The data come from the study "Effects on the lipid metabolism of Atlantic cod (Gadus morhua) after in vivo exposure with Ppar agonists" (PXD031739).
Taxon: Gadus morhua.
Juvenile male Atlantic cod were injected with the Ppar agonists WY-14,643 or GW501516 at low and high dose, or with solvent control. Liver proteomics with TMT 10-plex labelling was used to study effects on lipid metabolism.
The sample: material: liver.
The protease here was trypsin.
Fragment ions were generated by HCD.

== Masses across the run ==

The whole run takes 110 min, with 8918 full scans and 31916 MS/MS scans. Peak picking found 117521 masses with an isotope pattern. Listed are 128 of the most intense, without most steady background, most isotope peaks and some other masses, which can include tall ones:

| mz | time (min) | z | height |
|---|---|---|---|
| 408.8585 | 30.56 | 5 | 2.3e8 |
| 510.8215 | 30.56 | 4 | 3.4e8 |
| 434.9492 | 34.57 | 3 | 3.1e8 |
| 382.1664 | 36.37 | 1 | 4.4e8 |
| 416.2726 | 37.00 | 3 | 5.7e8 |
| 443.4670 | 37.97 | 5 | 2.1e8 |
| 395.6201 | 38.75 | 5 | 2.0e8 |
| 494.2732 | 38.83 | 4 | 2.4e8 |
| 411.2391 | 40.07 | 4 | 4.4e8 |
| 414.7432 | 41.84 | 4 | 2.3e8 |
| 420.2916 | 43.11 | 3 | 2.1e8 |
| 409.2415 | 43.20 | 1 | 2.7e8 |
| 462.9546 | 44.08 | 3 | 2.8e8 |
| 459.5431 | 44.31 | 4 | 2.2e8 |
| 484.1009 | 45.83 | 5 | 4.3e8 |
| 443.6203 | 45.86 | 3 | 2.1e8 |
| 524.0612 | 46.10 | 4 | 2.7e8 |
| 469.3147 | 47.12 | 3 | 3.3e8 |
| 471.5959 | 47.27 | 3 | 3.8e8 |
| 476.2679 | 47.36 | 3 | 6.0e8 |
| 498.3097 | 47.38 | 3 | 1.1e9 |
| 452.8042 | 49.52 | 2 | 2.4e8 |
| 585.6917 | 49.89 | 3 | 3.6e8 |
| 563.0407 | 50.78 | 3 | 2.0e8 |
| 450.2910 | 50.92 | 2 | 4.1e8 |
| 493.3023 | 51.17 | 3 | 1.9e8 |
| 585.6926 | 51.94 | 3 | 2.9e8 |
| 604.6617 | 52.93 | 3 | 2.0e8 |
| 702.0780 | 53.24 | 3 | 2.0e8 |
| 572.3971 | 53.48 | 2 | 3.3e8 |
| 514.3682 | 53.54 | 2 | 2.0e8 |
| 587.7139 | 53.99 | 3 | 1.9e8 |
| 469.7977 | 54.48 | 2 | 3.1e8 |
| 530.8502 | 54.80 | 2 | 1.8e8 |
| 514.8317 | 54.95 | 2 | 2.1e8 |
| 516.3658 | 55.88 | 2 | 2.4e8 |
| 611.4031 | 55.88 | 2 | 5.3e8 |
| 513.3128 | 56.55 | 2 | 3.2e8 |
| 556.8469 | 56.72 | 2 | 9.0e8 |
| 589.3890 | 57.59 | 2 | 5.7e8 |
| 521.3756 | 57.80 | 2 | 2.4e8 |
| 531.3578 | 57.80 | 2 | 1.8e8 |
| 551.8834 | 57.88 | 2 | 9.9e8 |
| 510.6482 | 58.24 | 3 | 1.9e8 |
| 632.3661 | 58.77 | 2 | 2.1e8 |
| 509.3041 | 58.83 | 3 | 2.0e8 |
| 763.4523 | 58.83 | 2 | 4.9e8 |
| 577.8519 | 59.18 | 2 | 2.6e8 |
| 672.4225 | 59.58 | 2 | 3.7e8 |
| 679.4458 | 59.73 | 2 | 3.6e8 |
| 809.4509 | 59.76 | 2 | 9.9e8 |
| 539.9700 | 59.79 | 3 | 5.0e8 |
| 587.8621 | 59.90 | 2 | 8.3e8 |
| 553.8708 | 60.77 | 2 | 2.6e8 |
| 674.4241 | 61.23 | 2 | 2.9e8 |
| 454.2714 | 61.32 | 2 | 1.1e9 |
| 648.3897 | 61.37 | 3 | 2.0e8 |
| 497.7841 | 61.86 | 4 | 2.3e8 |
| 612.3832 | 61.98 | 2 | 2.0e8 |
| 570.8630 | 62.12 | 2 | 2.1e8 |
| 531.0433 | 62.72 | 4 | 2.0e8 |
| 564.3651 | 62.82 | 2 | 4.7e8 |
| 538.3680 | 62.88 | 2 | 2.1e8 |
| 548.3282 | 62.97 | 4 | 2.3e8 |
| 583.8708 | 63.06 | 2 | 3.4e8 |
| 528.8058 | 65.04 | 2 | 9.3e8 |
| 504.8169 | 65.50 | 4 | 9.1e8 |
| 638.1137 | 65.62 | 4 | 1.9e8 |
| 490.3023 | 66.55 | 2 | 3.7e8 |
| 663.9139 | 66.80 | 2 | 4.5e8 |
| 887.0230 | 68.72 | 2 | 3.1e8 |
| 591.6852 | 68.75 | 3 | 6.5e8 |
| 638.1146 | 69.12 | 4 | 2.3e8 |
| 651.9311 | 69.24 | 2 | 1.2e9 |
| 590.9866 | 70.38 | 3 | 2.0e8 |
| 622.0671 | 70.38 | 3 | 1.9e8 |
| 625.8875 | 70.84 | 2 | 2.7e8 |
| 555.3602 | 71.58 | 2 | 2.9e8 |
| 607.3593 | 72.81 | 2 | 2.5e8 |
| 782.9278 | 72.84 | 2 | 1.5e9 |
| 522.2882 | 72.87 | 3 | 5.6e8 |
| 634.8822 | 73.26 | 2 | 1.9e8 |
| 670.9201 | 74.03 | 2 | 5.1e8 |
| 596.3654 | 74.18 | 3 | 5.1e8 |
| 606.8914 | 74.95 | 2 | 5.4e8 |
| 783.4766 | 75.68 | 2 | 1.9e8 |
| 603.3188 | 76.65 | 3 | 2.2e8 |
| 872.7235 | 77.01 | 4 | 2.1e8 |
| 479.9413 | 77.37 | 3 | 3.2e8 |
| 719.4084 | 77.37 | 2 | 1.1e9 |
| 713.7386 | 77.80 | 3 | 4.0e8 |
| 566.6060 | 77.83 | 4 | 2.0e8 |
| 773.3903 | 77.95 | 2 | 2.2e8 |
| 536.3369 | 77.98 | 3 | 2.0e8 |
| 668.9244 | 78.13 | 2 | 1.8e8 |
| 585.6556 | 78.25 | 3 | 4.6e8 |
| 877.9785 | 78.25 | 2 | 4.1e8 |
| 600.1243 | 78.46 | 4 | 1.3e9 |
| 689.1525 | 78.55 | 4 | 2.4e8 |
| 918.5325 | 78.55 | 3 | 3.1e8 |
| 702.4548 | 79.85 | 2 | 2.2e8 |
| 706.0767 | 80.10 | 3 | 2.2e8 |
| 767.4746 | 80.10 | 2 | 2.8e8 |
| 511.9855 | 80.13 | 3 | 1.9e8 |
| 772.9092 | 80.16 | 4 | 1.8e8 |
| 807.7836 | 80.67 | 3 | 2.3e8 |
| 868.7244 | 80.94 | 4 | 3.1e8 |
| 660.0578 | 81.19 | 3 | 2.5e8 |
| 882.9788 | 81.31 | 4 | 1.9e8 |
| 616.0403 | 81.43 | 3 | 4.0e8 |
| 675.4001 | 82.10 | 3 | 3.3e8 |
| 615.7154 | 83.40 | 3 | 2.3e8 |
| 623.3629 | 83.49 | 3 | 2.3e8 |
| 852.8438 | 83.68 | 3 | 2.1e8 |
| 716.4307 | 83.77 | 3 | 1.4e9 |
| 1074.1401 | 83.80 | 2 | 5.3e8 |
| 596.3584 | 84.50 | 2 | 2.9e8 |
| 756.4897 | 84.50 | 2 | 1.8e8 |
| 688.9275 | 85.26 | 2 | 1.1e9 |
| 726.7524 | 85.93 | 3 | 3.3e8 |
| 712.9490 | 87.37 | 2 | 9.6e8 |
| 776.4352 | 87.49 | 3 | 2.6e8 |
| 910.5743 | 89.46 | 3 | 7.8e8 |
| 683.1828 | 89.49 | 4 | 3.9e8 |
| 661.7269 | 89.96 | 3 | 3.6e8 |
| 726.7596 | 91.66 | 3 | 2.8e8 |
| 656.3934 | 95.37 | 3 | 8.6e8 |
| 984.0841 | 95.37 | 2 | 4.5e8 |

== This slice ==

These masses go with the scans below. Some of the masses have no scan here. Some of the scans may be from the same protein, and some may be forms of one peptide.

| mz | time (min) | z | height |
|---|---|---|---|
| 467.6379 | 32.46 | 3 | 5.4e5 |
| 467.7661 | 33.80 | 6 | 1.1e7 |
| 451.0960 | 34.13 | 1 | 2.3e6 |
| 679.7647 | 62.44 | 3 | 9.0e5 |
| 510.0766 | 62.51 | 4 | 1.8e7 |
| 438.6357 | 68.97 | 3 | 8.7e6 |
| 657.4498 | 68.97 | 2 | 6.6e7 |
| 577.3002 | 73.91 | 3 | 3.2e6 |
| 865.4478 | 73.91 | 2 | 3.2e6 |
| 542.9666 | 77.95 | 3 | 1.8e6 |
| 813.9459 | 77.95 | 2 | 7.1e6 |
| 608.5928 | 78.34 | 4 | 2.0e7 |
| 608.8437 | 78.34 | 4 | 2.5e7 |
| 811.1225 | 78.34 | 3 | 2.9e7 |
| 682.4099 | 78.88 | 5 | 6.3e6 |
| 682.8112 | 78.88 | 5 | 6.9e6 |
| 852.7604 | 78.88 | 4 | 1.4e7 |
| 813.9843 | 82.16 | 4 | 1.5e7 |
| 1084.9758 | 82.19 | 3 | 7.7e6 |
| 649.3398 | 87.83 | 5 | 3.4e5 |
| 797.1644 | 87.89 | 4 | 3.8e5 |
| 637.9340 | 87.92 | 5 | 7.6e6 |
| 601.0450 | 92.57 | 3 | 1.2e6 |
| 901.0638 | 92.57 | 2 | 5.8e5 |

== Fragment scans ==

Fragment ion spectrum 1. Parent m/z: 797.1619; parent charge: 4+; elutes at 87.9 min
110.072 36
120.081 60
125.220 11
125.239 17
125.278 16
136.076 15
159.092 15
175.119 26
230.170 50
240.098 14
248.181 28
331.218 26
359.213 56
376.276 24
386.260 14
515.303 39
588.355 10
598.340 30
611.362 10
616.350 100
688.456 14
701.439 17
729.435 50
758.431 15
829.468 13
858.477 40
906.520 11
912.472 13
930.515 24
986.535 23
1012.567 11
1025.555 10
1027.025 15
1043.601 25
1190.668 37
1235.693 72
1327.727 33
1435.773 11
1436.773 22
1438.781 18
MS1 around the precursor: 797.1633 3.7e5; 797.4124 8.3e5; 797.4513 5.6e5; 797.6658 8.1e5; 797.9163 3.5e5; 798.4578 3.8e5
Sequence: [+229.1629]-GVETIEQFSLDLC[+57.0215]HHFLTAFTHVVR (confidence 99%)
Source protein: Uricase (A0A8C4ZNL3)
Annotated peaks: y1 (175.119) | y5 (611.362) | y6 (758.431) | y7 (829.468) | y8 (930.515) | y9 (1043.601) | y10 (1190.668) | y11 (1327.727) | y17^2 (1027.025) | b2 (386.260) | b3 (515.303) | b4 (616.350) | b5 (729.435) | b6 (858.477) | b7 (986.535) | b4-18 (598.340) | a4 (588.355) | a5 (701.439) | imm. H (110.072) | imm. F (120.081) | cleaved tag (230.170)

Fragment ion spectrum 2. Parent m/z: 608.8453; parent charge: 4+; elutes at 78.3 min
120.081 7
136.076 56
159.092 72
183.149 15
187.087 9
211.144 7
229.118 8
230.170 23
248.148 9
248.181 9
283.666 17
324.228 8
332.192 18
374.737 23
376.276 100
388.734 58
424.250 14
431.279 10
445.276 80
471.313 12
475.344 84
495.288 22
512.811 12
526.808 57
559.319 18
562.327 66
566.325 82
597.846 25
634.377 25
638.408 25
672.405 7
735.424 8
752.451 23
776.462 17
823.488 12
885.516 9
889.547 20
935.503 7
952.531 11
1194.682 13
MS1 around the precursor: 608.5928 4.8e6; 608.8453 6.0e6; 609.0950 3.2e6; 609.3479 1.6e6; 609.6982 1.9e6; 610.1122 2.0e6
Sequence: [+229.1629]-GHAAPILYAAWVEANYVK[+229.1629] via the M+1 peak (confidence 99%)
Source protein: Transketolase (A0A8C5B4L9)
Annotated peaks: y1 (376.276) | y2 (475.344) | y3 (638.408) | y4 (752.451) | y5 (823.488) | y6 (952.531) | b2 (424.250) | b3 (495.288) | b3^2 (248.148) | b4 (566.325) | b4^2 (283.666) | b5^2 (332.192) | b6 (776.462) | b6^2 (388.734) | b7 (889.547) | b7^2 (445.276) | b8^2 (526.808) | b9^2 (562.327) | b10 (1194.682) | b10^2 (597.846) | y4-17 (735.424) | y6-17 (935.503) | int. PI-28 (183.149) | int. PI (211.144) | int. VE (229.118) | int. PIL (324.228) | imm. Y (136.076) | imm. W (159.092) | cleaved tag (230.170)

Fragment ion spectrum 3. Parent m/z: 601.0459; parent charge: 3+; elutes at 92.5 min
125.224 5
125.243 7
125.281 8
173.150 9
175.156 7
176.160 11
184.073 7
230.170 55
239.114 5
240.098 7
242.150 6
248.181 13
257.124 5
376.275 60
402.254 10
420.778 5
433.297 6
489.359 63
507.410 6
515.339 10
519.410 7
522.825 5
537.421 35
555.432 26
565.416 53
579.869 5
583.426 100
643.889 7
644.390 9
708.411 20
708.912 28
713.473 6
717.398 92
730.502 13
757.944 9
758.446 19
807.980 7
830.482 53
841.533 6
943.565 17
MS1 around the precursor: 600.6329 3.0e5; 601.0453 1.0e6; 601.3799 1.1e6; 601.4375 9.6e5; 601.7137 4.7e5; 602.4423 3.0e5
Sequence: [+229.1629]-TALSDLLQQLLK[+229.1629] (confidence 99%)
Source protein: RING-type domain-containing protein (lrsam1, A0A8C4Z6J1)
Annotated peaks: y1 (376.275) | y2 (489.359) | y4 (730.502) | b2 (402.254) | b3 (515.339) | b5 (717.398) | b6 (830.482) | b7 (943.565) | y4-17 (713.473) | y5-17 (841.533) | int. LQ (242.150) | int. QQ (257.124) | cleaved tag (230.170)

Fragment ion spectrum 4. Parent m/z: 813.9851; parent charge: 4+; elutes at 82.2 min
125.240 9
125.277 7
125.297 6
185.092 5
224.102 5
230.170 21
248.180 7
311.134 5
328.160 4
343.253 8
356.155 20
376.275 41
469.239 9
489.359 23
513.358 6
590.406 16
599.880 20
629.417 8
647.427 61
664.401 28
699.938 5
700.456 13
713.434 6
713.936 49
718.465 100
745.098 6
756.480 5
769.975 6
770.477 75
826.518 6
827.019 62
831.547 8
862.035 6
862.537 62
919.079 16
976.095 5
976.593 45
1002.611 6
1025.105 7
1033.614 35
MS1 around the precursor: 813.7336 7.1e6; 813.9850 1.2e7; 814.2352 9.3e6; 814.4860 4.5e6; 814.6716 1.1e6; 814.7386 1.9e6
Sequence: [+229.1629]-IGLVNK[+229.1629]DEVLLALDNPSGNIAGTLK[+229.1629] via the M+1 peak (confidence 98%)
Source protein: Uricase (A0A8C4ZNL3)
Annotated peaks: y1 (376.275) | y2 (489.359) | y3 (590.406) | y4 (647.427) | y5 (718.465) | y6 (831.547) | y8 (1002.611) | b1 (343.253) | b3 (513.358) | b7^2 (599.880) | b8^2 (664.401) | b9^2 (713.936) | b10^2 (770.477) | b11^2 (827.019) | b12^2 (862.537) | b13^2 (919.079) | b14^2 (976.593) | b15^2 (1033.614) | y4-18 (629.417) | y5-18 (700.456) | b15-17^2 (1025.105) | int. PS (185.092) | int. NPSG (356.155) | int. PSGNI (469.239) | cleaved tag (230.170)

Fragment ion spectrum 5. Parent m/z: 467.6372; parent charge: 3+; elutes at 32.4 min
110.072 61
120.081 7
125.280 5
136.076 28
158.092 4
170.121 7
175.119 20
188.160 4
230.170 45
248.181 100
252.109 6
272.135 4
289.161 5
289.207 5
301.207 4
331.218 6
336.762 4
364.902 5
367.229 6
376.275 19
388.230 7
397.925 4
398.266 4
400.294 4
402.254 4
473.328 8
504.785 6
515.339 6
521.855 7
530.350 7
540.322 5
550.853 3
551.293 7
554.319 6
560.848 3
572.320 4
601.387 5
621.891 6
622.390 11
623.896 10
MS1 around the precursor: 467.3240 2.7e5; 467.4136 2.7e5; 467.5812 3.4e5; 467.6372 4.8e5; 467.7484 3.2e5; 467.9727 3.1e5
Sequence: [+229.1629]-ATIIGK[+229.1629]PSR (confidence 65%)
Source protein: Pyridoxal phosphate phosphatase (pdxp, A0A8C4Z5I6), if the peptide is right
Annotated peaks: y1 (175.119) | y8^2 (550.853) | b1 (301.207) | b2 (402.254) | b3 (515.339) | b6^2 (521.855) | y1-17 (158.092) | cleaved tag (230.170)

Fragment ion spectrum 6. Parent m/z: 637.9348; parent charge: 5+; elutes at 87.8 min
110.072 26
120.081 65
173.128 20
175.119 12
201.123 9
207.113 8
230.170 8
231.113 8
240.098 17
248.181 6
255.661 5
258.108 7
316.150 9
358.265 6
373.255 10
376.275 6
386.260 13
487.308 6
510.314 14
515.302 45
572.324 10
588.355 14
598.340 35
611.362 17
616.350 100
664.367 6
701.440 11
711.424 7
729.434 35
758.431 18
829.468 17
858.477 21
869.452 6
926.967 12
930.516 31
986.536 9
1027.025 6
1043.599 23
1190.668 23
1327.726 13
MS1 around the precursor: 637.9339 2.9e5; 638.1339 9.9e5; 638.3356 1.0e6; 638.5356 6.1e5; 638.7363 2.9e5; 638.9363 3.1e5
The same neutral mass as scan 1, at another charge and at about the same time. Recurring here: scan 1's y5, y6, y7, y8, y9, y10, y11 and y17^2.
Sequence: [+229.1629]-GVETIEQFSLDLC[+57.0215]HHFLTAFTHVVR (confidence 99%)
Source protein: Uricase (A0A8C4ZNL3)
Annotated peaks: y1 (175.119) | y3 (373.255) | y4 (510.314) | y4^2 (255.661) | y5 (611.362) | y6 (758.431) | y7 (829.468) | y8 (930.516) | y9 (1043.599) | y10 (1190.668) | y11 (1327.726) | y11^2 (664.367) | y14^2 (869.452) | y15^2 (926.967) | y17^2 (1027.025) | b2 (386.260) | b3 (515.302) | b4 (616.350) | b5 (729.434) | b6 (858.477) | b7 (986.536) | b4-18 (598.340) | b5-18 (711.424) | a2 (358.265) | a3 (487.308) | a4 (588.355) | a5 (701.440) | int. SL-28 (173.128) | int. SL (201.123) | int. EQ-18 (240.098) | int. EQ (258.108) | int. SLD (316.150) | imm. H (110.072) | imm. F (120.081) | cleaved tag (230.170)

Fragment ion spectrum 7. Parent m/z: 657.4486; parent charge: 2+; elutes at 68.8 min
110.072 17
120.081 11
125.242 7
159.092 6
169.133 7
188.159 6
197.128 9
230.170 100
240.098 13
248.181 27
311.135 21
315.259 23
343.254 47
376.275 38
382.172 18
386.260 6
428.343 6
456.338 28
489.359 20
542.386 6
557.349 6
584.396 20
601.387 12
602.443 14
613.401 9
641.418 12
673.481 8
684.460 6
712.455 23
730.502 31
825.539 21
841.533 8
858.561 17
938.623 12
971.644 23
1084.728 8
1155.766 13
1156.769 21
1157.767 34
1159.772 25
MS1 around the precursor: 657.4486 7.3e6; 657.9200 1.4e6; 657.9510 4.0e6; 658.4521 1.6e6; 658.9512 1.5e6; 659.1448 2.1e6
Against scan 3, this peptide measures about 487.23 Da lighter. Recurring here: that scan's y1, y2 and y4. Shifted by that mass: that scan's b6 to 343.254 (b1 here), b7 to 456.338 (b2 here).
Sequence: [+229.1629]-LLQQLLK[+229.1629] (confidence 99%)
Source protein: RING-type domain-containing protein (lrsam1, A0A8C4Z6J1)
Annotated peaks: y1 (376.275) | y2 (489.359) | y3 (602.443) | y4 (730.502) | y5 (858.561) | y6 (971.644) | b1 (343.254) | b2 (456.338) | b3 (584.396) | b4 (712.455) | b5 (825.539) | b6 (938.623) | y5-17 (841.533) | a1 (315.259) | a2 (428.343) | a4 (684.460) | cleaved tag (230.170)

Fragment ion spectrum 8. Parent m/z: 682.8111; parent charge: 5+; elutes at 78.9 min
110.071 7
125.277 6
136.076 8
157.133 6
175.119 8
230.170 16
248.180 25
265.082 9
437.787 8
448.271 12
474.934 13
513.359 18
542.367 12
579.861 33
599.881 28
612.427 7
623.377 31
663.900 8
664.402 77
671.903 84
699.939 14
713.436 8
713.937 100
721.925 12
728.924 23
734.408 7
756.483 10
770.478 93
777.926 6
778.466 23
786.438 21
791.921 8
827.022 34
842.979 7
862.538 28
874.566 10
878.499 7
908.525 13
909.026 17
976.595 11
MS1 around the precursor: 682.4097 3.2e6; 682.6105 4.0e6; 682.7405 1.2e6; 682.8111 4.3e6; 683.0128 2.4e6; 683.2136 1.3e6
Sequence: [+229.1629]-IGLVNK[+229.1629]DEVLLALDNPSGNIAGTLK[+229.1629]R via the M+2 peak (confidence 99%)
Source protein: Uricase (A0A8C4ZNL3)
Annotated peaks: y1 (175.119) | y6 (874.566) | y6^2 (437.787) | y9^2 (579.861) | y10^2 (623.377) | y11^2 (671.903) | y11^3 (448.271) | y12^2 (728.924) | y13^2 (786.438) | y14^2 (842.979) | y15^2 (878.499) | b3 (513.359) | b4 (612.427) | b6^2 (542.367) | b7^2 (599.881) | b8^2 (664.402) | b9^2 (713.937) | b10^2 (770.478) | b11^2 (827.022) | b12^2 (862.538) | b14^2 (976.595) | y13-17^2 (777.926) | cleaved tag (230.170)

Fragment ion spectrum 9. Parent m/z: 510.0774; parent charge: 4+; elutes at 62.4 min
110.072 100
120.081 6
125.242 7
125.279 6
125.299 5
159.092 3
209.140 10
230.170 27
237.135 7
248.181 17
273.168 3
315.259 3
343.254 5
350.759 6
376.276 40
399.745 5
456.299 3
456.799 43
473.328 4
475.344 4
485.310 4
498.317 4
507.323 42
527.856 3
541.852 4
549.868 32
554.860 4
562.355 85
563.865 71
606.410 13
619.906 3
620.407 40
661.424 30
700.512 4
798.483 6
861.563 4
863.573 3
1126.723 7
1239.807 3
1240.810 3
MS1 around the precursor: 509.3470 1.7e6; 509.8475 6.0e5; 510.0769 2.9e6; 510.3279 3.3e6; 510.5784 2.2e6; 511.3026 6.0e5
Sequence: [+229.1629]-LK[+229.1629]PDTLIHVWK[+229.1629] (confidence 99%)
Source protein: Beta-hexosaminidase (HEXB, A0A8C5APP5)
Annotated peaks: y1 (376.276) | y2 (562.355) | y3 (661.424) | y4 (798.483) | y4^2 (399.745) | b1 (343.254) | b2 (700.512) | b2^2 (350.759) | b4^2 (456.799) | b5^2 (507.323) | b6 (1126.723) | b6^2 (563.865) | b7 (1239.807) | b7^2 (620.407) | y2-17^2 (273.168) | b5-18^2 (498.317) | b6-18^2 (554.860) | a1 (315.259) | int. HV-28 (209.140) | int. HV (237.135) | imm. H (110.072) | imm. W (159.092) | cleaved tag (230.170) | b7+i (1240.810)

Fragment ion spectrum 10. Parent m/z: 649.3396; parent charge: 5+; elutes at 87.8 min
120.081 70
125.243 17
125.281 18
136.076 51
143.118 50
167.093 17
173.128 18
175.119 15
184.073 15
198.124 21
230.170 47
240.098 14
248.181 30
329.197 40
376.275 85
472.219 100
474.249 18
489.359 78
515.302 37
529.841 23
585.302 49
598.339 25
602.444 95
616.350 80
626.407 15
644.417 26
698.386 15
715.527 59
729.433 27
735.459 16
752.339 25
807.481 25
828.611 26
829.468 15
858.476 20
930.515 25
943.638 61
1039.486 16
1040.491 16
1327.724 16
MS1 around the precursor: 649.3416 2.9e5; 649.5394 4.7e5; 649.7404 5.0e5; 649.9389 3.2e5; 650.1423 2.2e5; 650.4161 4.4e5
Sequence: [+229.1629]-GVETIEQFSLDLC[+57.0215]H[+57.0215]HFLTAFTHVVR (confidence 30%)
Source protein: Uricase (A0A8C4ZNL3), if the peptide is right
Annotated peaks: y1 (175.119) | y7 (829.468) | y8 (930.515) | y11 (1327.724) | b3 (515.302) | b4 (616.350) | b5 (729.433) | b6 (858.476) | b4-18 (598.339) | imm. F (120.081) | cleaved tag (230.170)

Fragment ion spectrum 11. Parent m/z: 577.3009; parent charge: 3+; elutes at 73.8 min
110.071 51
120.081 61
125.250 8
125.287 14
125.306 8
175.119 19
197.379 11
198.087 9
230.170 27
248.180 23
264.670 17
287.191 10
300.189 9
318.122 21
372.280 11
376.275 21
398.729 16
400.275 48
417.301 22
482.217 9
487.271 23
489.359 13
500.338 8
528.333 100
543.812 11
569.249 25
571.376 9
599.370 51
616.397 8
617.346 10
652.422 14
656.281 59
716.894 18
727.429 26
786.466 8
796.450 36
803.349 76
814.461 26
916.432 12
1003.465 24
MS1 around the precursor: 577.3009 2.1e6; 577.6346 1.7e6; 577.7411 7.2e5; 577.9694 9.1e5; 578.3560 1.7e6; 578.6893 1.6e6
Sequence: [+229.1629]-GIQAQSLFSSFC[+57.0215]R (confidence 99%)
Source protein: Beta-hexosaminidase (HEXB, A0A8C5APP5)
Annotated peaks: y1 (175.119) | y3 (482.217) | y4 (569.249) | y5 (656.281) | y6 (803.349) | y7 (916.432) | y8 (1003.465) | b1 (287.191) | b2 (400.275) | b3 (528.333) | b4 (599.370) | b5 (727.429) | b6 (814.461) | y2-17 (318.122) | b6-18 (796.450) | a2 (372.280) | a3 (500.338) | a4 (571.376) | a6 (786.466) | imm. F (120.081) | cleaved tag (230.170)

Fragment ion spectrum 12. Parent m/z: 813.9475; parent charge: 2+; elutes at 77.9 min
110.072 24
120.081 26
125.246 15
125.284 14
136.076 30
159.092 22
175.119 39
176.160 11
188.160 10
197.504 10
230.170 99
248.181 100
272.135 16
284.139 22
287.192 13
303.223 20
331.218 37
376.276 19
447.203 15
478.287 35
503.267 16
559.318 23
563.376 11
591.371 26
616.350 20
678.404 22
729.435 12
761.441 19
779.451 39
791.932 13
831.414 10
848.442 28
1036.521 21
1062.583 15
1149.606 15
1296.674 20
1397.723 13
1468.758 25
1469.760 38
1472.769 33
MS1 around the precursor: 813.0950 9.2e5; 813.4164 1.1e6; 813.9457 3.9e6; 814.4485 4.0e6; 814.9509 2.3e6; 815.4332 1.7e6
Sequence: [+229.1629]-TFLSTPWYLNR (confidence 99%)
Source protein: Beta-hexosaminidase (HEXB, A0A8C5APP5)
Annotated peaks: y1 (175.119) | y6 (848.442) | y8 (1036.521) | y9 (1149.606) | y10 (1296.674) | b1 (331.218) | b2 (478.287) | b3 (591.371) | b4 (678.404) | b5 (779.451) | b7 (1062.583) | y2-17 (272.135) | y6-17 (831.414) | b5-18 (761.441) | a1 (303.223) | a3 (563.376) | int. PW (284.139) | int. PWY (447.203) | imm. F (120.081) | imm. Y (136.076) | imm. W (159.092) | cleaved tag (230.170)

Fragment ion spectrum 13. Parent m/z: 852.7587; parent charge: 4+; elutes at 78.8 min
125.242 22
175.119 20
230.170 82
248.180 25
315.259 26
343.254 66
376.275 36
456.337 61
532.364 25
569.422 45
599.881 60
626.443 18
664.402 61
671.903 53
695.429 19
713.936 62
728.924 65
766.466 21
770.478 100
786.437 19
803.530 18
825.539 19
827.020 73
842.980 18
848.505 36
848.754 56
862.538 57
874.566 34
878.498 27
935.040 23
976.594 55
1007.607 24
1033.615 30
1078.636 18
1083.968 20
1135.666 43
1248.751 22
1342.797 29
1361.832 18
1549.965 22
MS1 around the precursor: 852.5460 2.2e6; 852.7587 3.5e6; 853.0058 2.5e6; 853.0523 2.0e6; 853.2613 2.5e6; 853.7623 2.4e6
Sequence: [+229.1629]-IGLVNK[+229.1629]DEVLLALDNPSGNIAGTLK[+229.1629]R (confidence 95%)
Source protein: Uricase (A0A8C4ZNL3)
Annotated peaks: y1 (175.119) | y5 (803.530) | y6 (874.566) | y11 (1342.797) | y11^2 (671.903) | y12^2 (728.924) | y13^2 (786.437) | y14^2 (842.980) | y15^2 (878.498) | y16^2 (935.040) | b1 (343.254) | b7^2 (599.881) | b8^2 (664.402) | b9^2 (713.936) | b10^2 (770.478) | b11^2 (827.020) | b12^2 (862.538) | b14^2 (976.594) | b15^2 (1033.615) | b25^3 (1078.636) | a1 (315.259) | p-17^4 (848.505) | cleaved tag (230.170) | p-17^4+i (848.754)

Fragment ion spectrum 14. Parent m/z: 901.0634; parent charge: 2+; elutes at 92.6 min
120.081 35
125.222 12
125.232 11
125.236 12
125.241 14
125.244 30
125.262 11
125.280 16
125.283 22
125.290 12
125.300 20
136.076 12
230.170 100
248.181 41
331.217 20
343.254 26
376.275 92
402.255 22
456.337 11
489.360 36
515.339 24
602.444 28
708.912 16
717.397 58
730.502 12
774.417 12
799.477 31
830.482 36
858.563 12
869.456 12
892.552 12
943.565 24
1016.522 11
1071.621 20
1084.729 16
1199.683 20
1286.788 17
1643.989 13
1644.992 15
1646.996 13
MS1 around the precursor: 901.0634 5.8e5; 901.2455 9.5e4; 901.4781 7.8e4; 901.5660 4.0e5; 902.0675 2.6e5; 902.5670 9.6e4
Same neutral mass as scan 3, in a different charge state and at about the same time. The peaks in common include scan 3's b2, b3, b5, b6, b7, y1, y2 and y4.
Sequence: [+229.1629]-TALSDLLQQLLK[+229.1629] (confidence 99%)
Source protein: RING-type domain-containing protein (lrsam1, A0A8C4Z6J1)
Annotated peaks: y1 (376.275) | y2 (489.360) | y3 (602.444) | y4 (730.502) | y5 (858.563) | y7 (1084.729) | y9 (1286.788) | b1 (331.217) | b2 (402.255) | b3 (515.339) | b5 (717.397) | b6 (830.482) | b7 (943.565) | b8 (1071.621) | b9 (1199.683) | p-17^2 (892.552) | cleaved tag (230.170)

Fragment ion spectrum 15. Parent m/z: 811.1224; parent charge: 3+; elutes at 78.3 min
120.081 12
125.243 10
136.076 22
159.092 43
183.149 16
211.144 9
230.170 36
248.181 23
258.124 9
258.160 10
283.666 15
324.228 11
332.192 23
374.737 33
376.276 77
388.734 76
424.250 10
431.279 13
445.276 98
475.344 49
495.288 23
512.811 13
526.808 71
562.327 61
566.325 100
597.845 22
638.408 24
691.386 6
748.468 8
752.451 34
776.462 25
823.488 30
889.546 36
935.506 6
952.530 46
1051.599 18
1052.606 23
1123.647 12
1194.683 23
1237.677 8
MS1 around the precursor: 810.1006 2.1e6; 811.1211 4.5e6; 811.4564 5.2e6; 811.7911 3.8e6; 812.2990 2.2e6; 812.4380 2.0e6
Sequence: [+229.1629]-GHAAPILYAAWVEANYVK[+229.1629] (confidence 99%)
Source protein: Transketolase (A0A8C5B4L9)
Annotated peaks: y1 (376.276) | y2 (475.344) | y3 (638.408) | y4 (752.451) | y5 (823.488) | y6 (952.530) | y7 (1051.599) | y8 (1237.677) | b2 (424.250) | b3 (495.288) | b4 (566.325) | b4^2 (283.666) | b5^2 (332.192) | b6 (776.462) | b6^2 (388.734) | b7 (889.546) | b7^2 (445.276) | b8 (1052.606) | b8^2 (526.808) | b9 (1123.647) | b9^2 (562.327) | b10 (1194.683) | b10^2 (597.845) | y6-17 (935.506) | a6 (748.468) | int. PI-28 (183.149) | int. PI (211.144) | int. AW (258.124) | int. PIL (324.228) | imm. Y (136.076) | imm. W (159.092) | cleaved tag (230.170)

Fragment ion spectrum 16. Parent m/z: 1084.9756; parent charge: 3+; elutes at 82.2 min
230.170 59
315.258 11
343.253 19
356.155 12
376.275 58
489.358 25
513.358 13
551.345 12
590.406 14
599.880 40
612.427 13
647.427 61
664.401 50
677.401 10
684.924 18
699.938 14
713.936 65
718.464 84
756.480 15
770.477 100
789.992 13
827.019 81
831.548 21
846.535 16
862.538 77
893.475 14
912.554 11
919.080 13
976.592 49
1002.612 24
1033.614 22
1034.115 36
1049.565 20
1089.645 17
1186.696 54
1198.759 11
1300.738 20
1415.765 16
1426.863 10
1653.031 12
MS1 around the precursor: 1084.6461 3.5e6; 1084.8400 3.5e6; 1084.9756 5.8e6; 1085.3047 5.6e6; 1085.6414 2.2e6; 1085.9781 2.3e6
Sequence: [+229.1629]-IGLVNK[+229.1629]DEVLLALDNPSGNIAGTLK[+229.1629] via the M+1 peak (confidence 99%)
Source protein: Uricase (A0A8C4ZNL3)
Annotated peaks: y1 (376.275) | y2 (489.358) | y3 (590.406) | y4 (647.427) | y5 (718.464) | y6 (831.548) | y8 (1002.612) | y9 (1089.645) | y10 (1186.696) | y11 (1300.738) | y12 (1415.765) | b1 (343.253) | b3 (513.358) | b4 (612.427) | b7 (1198.759) | b7^2 (599.880) | b8^2 (664.401) | b9 (1426.863) | b9^2 (713.936) | b10^2 (770.477) | b11 (1653.031) | b11^2 (827.019) | b12^2 (862.538) | b13^2 (919.080) | b14^2 (976.592) | b15^2 (1033.614) | a1 (315.258) | int. NPSG (356.155) | cleaved tag (230.170) | b15^2+i (1034.115)

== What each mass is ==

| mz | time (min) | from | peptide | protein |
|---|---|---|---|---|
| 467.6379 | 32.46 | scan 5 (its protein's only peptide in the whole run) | [+229.1629]-ATIIGK[+229.1629]PSR (uncertain) | pdxp, if the peptide is right (rests on one peptide) |
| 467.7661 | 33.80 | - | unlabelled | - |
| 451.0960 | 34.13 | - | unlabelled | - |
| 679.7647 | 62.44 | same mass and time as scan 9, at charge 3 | [+229.1629]-LK[+229.1629]PDTLIHVWK[+229.1629] | HEXB |
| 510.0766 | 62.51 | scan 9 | [+229.1629]-LK[+229.1629]PDTLIHVWK[+229.1629] | HEXB |
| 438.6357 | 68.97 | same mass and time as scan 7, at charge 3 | [+229.1629]-LLQQLLK[+229.1629] | lrsam1 |
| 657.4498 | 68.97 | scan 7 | [+229.1629]-LLQQLLK[+229.1629] | lrsam1 |
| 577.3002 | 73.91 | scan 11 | [+229.1629]-GIQAQSLFSSFC[+57.0215]R | HEXB |
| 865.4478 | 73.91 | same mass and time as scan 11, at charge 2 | [+229.1629]-GIQAQSLFSSFC[+57.0215]R | HEXB |
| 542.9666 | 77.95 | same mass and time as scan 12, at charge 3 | [+229.1629]-TFLSTPWYLNR | HEXB |
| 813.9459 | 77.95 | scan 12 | [+229.1629]-TFLSTPWYLNR | HEXB |
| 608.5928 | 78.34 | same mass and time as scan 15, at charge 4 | [+229.1629]-GHAAPILYAAWVEANYVK[+229.1629] | Transketolase (A0A8C5B4L9) |
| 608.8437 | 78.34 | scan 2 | [+229.1629]-GHAAPILYAAWVEANYVK[+229.1629] via the M+1 peak | Transketolase (A0A8C5B4L9) |
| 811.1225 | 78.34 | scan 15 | [+229.1629]-GHAAPILYAAWVEANYVK[+229.1629] | Transketolase (A0A8C5B4L9) |
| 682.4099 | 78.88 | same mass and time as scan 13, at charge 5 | [+229.1629]-IGLVNK[+229.1629]DEVLLALDNPSGNIAGTLK[+229.1629]R | Uricase (A0A8C4ZNL3) |
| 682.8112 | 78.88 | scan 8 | [+229.1629]-IGLVNK[+229.1629]DEVLLALDNPSGNIAGTLK[+229.1629]R via the M+2 peak | Uricase (A0A8C4ZNL3) |
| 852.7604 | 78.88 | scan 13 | [+229.1629]-IGLVNK[+229.1629]DEVLLALDNPSGNIAGTLK[+229.1629]R | Uricase (A0A8C4ZNL3) |
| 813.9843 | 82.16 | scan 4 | [+229.1629]-IGLVNK[+229.1629]DEVLLALDNPSGNIAGTLK[+229.1629] via the M+1 peak | Uricase (A0A8C4ZNL3) |
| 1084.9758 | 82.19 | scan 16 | [+229.1629]-IGLVNK[+229.1629]DEVLLALDNPSGNIAGTLK[+229.1629] via the M+1 peak | Uricase (A0A8C4ZNL3) |
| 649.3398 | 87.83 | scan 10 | [+229.1629]-GVETIEQFSLDLC[+57.0215]H[+57.0215]HFLTAFTHVVR (only a guess) | Uricase (A0A8C4ZNL3), if the peptide is right |
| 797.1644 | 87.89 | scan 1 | [+229.1629]-GVETIEQFSLDLC[+57.0215]HHFLTAFTHVVR | Uricase (A0A8C4ZNL3) |
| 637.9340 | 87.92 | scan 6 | [+229.1629]-GVETIEQFSLDLC[+57.0215]HHFLTAFTHVVR | Uricase (A0A8C4ZNL3) |
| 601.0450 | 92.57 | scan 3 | [+229.1629]-TALSDLLQQLLK[+229.1629] | lrsam1 |
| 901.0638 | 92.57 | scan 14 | [+229.1629]-TALSDLLQQLLK[+229.1629] | lrsam1 |

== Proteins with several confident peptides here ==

- Scans 1, 4, 6, 8, 13 and 16: 3 peptides of Uricase (A0A8C4ZNL3). These scans cover residues 78-102 and 268-293 of its 299 residues. Scan 10 may belong here too.
- Scans 3, 7 and 14: 2 peptides of RING-type domain-containing protein (lrsam1, A0A8C4Z6J1). These scans cover residues 502-513 of its 737 residues.
- Scans 9, 11 and 12: 3 peptides of Beta-hexosaminidase (HEXB, A0A8C5APP5). These scans cover residues 419-429, 449-459 and 546-558 of its 564 residues.